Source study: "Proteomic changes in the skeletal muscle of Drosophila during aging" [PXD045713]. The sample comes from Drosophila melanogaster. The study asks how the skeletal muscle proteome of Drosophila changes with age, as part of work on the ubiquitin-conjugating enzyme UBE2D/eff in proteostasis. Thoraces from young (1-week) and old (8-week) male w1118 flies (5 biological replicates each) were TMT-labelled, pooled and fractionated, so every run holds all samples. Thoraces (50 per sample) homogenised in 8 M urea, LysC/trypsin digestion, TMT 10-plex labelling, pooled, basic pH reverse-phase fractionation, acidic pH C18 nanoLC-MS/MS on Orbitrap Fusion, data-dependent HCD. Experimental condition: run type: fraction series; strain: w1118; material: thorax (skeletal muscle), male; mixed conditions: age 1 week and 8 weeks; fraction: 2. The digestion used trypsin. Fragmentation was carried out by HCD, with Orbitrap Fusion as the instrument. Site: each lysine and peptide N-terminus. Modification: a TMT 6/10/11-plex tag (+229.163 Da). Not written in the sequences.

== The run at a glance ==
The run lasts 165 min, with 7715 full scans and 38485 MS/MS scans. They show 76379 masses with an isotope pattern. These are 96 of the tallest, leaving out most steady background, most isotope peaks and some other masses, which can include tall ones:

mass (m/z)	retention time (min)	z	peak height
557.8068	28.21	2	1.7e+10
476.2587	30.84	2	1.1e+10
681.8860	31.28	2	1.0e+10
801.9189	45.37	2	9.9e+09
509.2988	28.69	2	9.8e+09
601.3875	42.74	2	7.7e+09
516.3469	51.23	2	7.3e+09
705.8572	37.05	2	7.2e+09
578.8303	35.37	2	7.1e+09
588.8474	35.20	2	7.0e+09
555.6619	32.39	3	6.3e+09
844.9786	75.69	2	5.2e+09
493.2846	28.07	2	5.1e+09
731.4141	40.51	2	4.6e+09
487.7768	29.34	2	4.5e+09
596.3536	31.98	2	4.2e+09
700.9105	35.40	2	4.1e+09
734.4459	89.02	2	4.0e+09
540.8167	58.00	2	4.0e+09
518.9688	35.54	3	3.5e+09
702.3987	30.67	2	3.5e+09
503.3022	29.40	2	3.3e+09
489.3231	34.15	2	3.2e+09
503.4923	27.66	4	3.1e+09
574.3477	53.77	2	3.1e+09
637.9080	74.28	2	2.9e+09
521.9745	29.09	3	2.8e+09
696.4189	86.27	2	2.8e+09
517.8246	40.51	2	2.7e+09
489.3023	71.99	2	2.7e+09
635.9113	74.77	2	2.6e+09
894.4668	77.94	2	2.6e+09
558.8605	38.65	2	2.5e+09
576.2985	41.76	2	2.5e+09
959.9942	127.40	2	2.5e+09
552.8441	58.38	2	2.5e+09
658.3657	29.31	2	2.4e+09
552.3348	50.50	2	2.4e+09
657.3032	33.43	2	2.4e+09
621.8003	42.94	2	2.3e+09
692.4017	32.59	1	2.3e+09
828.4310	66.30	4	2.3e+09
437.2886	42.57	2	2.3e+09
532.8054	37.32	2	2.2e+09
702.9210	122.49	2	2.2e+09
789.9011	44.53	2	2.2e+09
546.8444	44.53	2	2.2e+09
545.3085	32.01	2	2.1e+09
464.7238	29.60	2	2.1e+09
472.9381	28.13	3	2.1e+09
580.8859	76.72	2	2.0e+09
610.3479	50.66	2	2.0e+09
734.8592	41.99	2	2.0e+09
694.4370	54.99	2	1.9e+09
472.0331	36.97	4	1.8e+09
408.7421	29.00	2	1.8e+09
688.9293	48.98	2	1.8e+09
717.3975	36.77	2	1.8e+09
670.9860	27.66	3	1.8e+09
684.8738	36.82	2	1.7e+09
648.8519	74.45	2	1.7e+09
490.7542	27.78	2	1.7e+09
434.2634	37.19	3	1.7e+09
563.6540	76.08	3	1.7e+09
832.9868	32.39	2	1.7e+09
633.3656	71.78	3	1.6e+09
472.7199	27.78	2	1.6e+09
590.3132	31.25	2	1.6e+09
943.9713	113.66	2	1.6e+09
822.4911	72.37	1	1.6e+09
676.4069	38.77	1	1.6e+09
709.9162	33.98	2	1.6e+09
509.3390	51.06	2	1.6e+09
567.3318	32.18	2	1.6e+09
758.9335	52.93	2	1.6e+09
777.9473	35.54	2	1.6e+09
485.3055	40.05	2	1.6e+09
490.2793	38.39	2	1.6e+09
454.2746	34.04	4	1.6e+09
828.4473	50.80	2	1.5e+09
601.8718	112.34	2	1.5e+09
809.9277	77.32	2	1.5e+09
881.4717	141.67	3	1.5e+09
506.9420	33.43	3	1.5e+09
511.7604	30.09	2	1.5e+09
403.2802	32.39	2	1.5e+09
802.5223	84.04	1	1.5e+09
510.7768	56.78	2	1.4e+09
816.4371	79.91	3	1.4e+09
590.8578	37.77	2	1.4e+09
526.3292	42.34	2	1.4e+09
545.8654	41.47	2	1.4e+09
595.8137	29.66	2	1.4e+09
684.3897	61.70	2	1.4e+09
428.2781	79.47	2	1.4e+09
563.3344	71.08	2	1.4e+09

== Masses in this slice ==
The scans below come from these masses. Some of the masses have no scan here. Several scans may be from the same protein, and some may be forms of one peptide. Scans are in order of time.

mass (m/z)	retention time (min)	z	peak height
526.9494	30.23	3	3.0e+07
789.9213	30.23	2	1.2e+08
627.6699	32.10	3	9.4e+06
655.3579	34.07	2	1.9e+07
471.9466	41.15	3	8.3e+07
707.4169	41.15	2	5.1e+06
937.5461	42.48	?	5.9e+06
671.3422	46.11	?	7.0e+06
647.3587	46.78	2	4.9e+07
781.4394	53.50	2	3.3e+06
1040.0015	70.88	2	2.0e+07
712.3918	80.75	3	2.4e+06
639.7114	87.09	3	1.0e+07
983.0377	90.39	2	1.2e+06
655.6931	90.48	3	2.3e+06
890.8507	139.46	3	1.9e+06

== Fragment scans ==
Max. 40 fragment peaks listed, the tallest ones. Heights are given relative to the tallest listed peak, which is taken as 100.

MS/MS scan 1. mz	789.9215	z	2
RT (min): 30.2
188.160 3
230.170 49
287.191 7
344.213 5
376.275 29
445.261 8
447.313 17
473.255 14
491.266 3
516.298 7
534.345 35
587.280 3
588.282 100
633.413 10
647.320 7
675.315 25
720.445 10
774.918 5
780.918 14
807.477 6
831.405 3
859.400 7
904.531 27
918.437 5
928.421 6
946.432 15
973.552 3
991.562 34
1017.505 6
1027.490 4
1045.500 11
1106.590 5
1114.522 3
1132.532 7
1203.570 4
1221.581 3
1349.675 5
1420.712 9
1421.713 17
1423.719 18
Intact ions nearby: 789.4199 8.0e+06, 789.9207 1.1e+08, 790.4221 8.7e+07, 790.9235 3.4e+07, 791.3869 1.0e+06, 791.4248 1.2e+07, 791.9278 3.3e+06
Annotation: 230.170 tag ion, 287.191 b1, 344.213 b2, 376.275 y1, 445.261 a3, 447.313 y2, 473.255 b3, 534.345 y3, 588.282 b4, 633.413 y4, 647.320 a5, 675.315 b5, 720.445 y5, 780.918 p-H2O(2+), 807.477 y6, 831.405 a7, 859.400 b7, 904.531 y7, 918.437 a8, 928.421 b8-H2O, 946.432 b8, 973.552 y8-H2O, 991.562 y8, 1017.505 a9, 1027.490 b9-H2O, 1045.500 b9, 1106.590 y9, 1114.522 b10-H2O, 1132.532 b10, 1203.570 b11
Assignment: GGEDSPSSVSAK
Match probability: 99%
Not ruled out: none found

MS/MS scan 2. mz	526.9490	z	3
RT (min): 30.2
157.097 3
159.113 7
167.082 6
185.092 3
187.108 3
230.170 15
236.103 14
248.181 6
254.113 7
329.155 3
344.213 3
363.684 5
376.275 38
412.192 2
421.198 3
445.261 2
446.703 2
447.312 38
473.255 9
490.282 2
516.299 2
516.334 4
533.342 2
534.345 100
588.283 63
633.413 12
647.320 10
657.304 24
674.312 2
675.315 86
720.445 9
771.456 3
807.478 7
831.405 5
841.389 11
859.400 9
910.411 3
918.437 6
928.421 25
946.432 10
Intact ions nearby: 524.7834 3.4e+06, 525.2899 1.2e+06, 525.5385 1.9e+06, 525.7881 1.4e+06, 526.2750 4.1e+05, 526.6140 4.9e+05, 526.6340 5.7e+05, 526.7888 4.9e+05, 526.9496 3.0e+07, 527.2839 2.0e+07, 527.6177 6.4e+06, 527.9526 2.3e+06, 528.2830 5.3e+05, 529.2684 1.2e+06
The same neutral mass as scan 1, in a different charge state and at about the same time. Shared peaks include that scan's b7, b8, y1, y2, y3, y4, y5 and y6.
Annotation: 157.097 int. SP-CO, 159.113 int. SV-CO, 167.082 int. SP-H2O, 185.092 int. SP, 187.108 int. SV, 230.170 tag ion, 344.213 b2, 376.275 y1, 445.261 a3, 447.312 y2, 473.255 b3, 516.334 y3-H2O, 534.345 y3, 588.283 b4, 633.413 y4, 647.320 a5, 657.304 b5-H2O, 675.315 b5, 720.445 y5, 807.478 y6, 831.405 a7, 841.389 b7-H2O, 859.400 b7, 918.437 a8, 928.421 b8-H2O, 946.432 b8
Assignment: GGEDSPSSVSAK
Match probability: 99%
Not ruled out: none found

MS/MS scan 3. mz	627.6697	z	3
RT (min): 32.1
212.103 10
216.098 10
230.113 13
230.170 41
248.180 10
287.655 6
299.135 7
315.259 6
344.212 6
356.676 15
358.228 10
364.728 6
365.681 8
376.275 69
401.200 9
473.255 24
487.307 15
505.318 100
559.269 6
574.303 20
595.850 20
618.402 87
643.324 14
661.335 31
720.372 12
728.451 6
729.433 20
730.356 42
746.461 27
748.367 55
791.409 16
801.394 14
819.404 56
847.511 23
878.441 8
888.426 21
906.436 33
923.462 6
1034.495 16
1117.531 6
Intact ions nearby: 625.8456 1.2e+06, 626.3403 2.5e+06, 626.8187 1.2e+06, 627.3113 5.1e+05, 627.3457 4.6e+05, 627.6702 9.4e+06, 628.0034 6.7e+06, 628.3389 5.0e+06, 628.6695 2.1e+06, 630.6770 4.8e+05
Annotation: 212.103 int. QT-H2O, 216.098 int. SQ, 230.113 int. QT, 230.170 tag ion, 358.228 b1, 364.728 y4-H2O(2+), 376.275 y1, 473.255 b2, 487.307 y2-H2O, 505.318 y2, 574.303 b3, 618.402 y3, 643.324 b4-H2O, 661.335 b4, 720.372 a5, 728.451 y4-H2O, 729.433 y4-NH3, 730.356 b5-H2O, 746.461 y4, 748.367 b5, 791.409 a6, 801.394 b6-H2O, 819.404 b6, 847.511 y5, 878.441 a7, 888.426 b7-H2O, 906.436 b7, 1034.495 b8, 1117.531 b9-H2O
Assignment: QDTSSASQTQLEK
Match probability: 99%
Not ruled out: none found

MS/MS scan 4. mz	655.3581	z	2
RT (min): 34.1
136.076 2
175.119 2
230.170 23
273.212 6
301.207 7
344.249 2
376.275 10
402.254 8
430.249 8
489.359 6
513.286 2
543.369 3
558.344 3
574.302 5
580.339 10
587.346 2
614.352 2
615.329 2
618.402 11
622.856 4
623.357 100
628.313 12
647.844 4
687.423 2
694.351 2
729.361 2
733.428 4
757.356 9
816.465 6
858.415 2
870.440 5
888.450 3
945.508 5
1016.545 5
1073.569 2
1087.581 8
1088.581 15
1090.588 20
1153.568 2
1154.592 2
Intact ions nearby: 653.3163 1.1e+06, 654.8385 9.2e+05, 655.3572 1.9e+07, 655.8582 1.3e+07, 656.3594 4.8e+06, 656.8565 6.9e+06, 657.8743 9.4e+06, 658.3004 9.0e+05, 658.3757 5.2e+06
Annotation: 230.170 tag ion, 273.212 a1, 301.207 b1, 376.275 y1, 402.254 a2, 430.249 b2, 489.359 y2, 513.286 b3-CH4SO, 618.402 y3, 623.357 p-CH4SO(2+), 628.313 b4-CH4SO, 733.428 y4, 757.356 b5-CH4SO, 816.465 y5-CH4SO, 870.440 b6-CH4SO, 945.508 y6-CH4SO
Assignment: AEM(ox)DELK
Match probability: 99%
Not ruled out: none found

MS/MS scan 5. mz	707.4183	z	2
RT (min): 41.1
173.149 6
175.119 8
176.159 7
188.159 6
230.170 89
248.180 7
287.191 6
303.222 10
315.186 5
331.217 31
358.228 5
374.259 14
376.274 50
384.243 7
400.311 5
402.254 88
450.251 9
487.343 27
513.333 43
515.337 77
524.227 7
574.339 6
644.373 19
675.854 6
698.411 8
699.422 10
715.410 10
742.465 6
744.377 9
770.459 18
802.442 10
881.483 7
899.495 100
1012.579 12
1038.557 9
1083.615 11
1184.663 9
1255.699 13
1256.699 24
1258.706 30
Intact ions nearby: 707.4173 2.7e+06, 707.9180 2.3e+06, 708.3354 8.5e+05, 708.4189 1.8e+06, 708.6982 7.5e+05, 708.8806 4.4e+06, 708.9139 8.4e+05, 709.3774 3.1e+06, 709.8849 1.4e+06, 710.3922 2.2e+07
Annotation: 230.170 tag ion, 303.222 a1, 331.217 b1, 374.259 a2, 376.274 y1, 384.243 b2-H2O, 402.254 b2, 450.251 y6(2+), 487.343 a3, 513.333 y2, 515.337 b3, 524.227 int. PSAMH, 644.373 y3, 698.411 p-H2O(2+), 699.422 b5, 715.410 y4, 742.465 a6, 770.459 b6, 802.442 y5, 881.483 y6-H2O, 899.495 y6, 1012.579 y7, 1038.557 b8, 1083.615 y8
Assignment: TALPSAMHK
Match probability: 99%
Not ruled out: none found

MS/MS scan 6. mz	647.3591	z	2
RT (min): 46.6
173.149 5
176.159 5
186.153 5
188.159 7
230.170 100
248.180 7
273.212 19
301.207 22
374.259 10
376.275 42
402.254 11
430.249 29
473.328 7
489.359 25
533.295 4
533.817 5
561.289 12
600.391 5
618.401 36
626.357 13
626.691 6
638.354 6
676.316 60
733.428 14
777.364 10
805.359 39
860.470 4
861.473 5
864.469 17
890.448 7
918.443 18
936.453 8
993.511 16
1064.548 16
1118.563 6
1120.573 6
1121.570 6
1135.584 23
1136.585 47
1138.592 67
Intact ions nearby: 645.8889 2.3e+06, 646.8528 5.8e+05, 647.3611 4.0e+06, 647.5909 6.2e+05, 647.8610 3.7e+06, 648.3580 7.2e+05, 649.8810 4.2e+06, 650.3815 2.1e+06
Against scan 4, this peptide measures about 16.00 Da lighter. Shared peaks include scan 4's b1, b2, y1, y2, y3 and y4.
Annotation: 230.170 tag ion, 273.212 a1, 301.207 b1, 376.275 y1, 402.254 a2, 430.249 b2, 489.359 y2, 533.295 a3, 561.289 b3, 600.391 y3-H2O, 618.401 y3, 638.354 p-H2O(2+), 676.316 b4, 733.428 y4, 777.364 a5, 805.359 b5, 864.469 y5, 890.448 a6, 918.443 b6, 993.511 y6
Assignment: AEMDELK
Match probability: 99%
Not ruled out: none found

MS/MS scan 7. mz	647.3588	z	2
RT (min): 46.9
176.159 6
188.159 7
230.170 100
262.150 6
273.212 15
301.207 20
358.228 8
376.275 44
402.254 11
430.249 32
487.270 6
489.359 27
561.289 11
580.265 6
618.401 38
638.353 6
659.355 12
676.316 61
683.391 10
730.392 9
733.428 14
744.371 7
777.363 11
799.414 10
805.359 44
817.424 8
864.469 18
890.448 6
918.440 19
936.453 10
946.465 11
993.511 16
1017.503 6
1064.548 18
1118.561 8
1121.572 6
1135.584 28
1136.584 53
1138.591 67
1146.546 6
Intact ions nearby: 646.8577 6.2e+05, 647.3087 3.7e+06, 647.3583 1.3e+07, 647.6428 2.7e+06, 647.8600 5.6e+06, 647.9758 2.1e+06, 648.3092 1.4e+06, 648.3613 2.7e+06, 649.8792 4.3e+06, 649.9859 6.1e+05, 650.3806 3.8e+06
The same precursor as scan 6 and at about the same time. Recurring here: that scan's b5, b6, y1, y2, y3, y4, y5 and y6.
Annotation: 230.170 tag ion, 273.212 a1, 301.207 b1, 376.275 y1, 402.254 a2, 430.249 b2, 489.359 y2, 561.289 b3, 618.401 y3, 638.353 p-H2O(2+), 676.316 b4, 733.428 y4, 777.363 a5, 805.359 b5, 864.469 y5, 890.448 a6, 918.440 b6, 993.511 y6
Assignment: AEMDELK
Match probability: 99%
Not ruled out: none found

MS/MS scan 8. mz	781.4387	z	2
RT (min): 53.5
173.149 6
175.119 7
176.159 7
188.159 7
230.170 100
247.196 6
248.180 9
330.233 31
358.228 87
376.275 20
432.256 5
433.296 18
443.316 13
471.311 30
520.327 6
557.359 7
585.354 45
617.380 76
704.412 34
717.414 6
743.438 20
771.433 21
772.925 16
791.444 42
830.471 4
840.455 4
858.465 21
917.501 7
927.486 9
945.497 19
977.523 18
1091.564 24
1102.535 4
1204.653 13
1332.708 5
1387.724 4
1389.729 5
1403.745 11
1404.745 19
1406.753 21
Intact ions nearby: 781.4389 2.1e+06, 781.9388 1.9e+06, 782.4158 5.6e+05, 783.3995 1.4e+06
Annotation: 230.170 tag ion, 330.233 a1, 358.228 b1, 376.275 y1, 433.296 y2, 443.316 a2, 471.311 b2, 520.327 y3, 557.359 a3, 585.354 b3, 617.380 y4, 704.412 y5, 743.438 a4, 771.433 b4, 772.925 p-NH3(2+), 791.444 y6, 830.471 a5, 840.455 b5-H2O, 858.465 b5, 917.501 a6, 927.486 b6-H2O, 945.497 b6, 977.523 y7, 1091.564 y8, 1204.653 y9
Assignment: QINWSSPSGK
Match probability: 99%
Not ruled out: none found

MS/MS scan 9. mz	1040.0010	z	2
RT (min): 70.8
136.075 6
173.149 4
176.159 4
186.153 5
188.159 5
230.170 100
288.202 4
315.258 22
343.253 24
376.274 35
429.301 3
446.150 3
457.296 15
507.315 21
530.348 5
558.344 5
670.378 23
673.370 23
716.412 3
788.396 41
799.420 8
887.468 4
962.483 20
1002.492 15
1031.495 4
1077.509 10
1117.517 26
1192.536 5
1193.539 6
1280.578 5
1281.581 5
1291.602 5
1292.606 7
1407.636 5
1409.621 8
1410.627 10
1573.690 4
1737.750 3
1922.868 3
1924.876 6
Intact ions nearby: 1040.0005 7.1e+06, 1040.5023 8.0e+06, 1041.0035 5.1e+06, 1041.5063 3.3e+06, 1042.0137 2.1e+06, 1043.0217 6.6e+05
Annotation: 136.075 imm Y, 230.170 tag ion, 315.258 a1, 343.253 b1, 376.274 y1, 429.301 a2, 446.150 int. NTDD, 457.296 b2, 507.315 y2, 530.348 a3, 558.344 b3, 670.378 y3, 673.370 b4, 788.396 b5, 799.420 y4, 887.468 b6, 962.483 y5, 1002.492 b7, 1031.495 p-NH3(2+), 1077.509 y6, 1117.517 b8, 1192.536 y7, 1193.539 y7 13C, 1280.578 b9, 1281.581 b9 13C, 1291.602 y8, 1292.606 y8 13C, 1409.621 b10, 1410.627 b10 13C
Assignment: INTDDVDDYEYMK
Match probability: 99%
Not ruled out: none found

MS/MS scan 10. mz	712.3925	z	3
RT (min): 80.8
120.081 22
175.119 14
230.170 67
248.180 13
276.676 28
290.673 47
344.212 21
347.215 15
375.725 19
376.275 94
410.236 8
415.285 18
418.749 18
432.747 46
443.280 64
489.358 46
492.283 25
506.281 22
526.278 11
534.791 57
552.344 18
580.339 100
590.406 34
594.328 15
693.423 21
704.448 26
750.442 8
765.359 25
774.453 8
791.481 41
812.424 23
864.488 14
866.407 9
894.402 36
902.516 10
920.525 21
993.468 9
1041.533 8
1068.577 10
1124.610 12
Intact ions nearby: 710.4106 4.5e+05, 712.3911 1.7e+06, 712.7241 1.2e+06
Annotation: 120.081 imm F, 230.170 tag ion, 290.673 b3(2+), 344.212 b1, 347.215 b4(2+), 375.725 b5(2+), 376.275 y1, 415.285 a2, 432.747 b6(2+), 443.280 b2, 489.358 y2, 506.281 b7(2+), 526.278 b8-NH3(2+), 534.791 b8(2+), 552.344 a3, 580.339 b3, 590.406 y3, 693.423 b4, 704.448 y4, 750.442 b5, 774.453 y5-NH3, 791.481 y5, 864.488 b6, 902.516 y6-H2O, 920.525 y6, 1068.577 b8, 1124.610 y8
Assignment: NVHIGNFGFESNTLK
Match probability: 99%
Not ruled out: none found

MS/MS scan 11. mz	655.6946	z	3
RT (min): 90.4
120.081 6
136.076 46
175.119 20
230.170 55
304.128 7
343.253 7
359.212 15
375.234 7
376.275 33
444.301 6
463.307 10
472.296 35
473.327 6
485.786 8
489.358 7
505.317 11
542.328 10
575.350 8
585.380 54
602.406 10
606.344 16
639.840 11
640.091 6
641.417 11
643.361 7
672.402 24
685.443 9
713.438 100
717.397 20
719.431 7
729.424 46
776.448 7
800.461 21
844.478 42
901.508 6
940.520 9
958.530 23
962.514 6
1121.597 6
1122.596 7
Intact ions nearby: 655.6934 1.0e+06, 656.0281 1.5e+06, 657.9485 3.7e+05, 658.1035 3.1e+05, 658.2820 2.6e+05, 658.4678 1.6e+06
Annotation: 136.076 imm Y, 175.119 y1, 230.170 tag ion, 359.212 b1, 375.234 y3, 444.301 a2, 472.296 b2, 575.350 y5, 585.380 b3, 672.402 y6, 685.443 a4, 713.438 b4, 729.424 y7, 800.461 y8, 844.478 b5, 901.508 y9, 940.520 y10-H2O, 958.530 y10, 1121.597 y11, 1122.596 y11 13C
Assignment: ELLQMYGTAGPTVTVR
Match probability: 99%
Not ruled out: none found

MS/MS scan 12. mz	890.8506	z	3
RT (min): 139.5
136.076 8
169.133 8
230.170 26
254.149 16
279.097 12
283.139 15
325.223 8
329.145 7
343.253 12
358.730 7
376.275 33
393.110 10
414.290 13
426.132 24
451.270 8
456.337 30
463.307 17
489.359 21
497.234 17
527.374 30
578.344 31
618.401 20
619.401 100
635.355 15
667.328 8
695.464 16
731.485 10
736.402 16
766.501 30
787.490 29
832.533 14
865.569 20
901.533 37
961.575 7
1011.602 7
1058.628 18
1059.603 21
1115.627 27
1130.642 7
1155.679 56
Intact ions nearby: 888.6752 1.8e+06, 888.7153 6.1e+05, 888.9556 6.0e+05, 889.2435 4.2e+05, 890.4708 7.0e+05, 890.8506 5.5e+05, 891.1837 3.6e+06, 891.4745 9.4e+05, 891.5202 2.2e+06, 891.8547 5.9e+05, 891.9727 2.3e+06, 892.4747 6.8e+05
Annotation: 136.076 imm Y, 230.170 tag ion, 283.139 int. PAN, 329.145 int. NVD, 343.253 b1, 376.275 y1, 456.337 b2, 489.359 y2, 497.234 int. PANVD, 578.344 y8(2+), 618.401 y3, 619.401 b3, 667.328 int. PPETLE, 731.485 y4, 787.490 b5, 832.533 y5, 901.533 b6, 961.575 y6, 1058.628 y7, 1115.627 b8, 1155.679 y8
Assignment: LLYPANVDLSSLPPETLELK
Match probability: 99%
Not ruled out: none found

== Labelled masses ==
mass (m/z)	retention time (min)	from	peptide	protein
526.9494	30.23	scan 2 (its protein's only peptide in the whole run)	GGEDSPSSVSAK	mindy3 (rests on one peptide)
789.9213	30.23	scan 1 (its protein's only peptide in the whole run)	GGEDSPSSVSAK	mindy3 (rests on one peptide)
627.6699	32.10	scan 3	QDTSSASQTQLEK	Pus7
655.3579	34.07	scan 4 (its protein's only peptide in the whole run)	AEM(ox)DELK	Pfdn4 (rests on one peptide)
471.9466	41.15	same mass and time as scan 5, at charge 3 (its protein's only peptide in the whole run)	TALPSAMHK	TM4SF (rests on one peptide)
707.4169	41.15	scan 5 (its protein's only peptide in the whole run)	TALPSAMHK	TM4SF (rests on one peptide)
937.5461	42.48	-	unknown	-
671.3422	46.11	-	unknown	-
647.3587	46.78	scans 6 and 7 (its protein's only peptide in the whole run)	AEMDELK	Pfdn4 (rests on one peptide)
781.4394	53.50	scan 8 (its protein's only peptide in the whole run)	QINWSSPSGK	RH47216p (A1Z9W2) (rests on one peptide)
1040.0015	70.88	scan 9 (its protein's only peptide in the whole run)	INTDDVDDYEYMK	Fatty acyl-CoA reductase (D9PTW2) (rests on one peptide)
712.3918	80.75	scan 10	NVHIGNFGFESNTLK	Pus7
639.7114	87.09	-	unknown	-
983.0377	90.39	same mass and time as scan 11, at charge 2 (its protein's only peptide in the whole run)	ELLQMYGTAGPTVTVR	Grik (rests on one peptide)
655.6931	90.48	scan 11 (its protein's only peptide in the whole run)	ELLQMYGTAGPTVTVR	Grik (rests on one peptide)
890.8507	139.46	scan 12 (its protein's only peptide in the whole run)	LLYPANVDLSSLPPETLELK	Ribosome assembly protein 1 (Q9VV61) (rests on one peptide)

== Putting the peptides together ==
- Scans 3 and 10: 2 peptides of Pseudouridylate synthase 7 homolog (Pus7, Q9VSK9). These scans cover residues 302-316 and 676-688 of its 734 residues.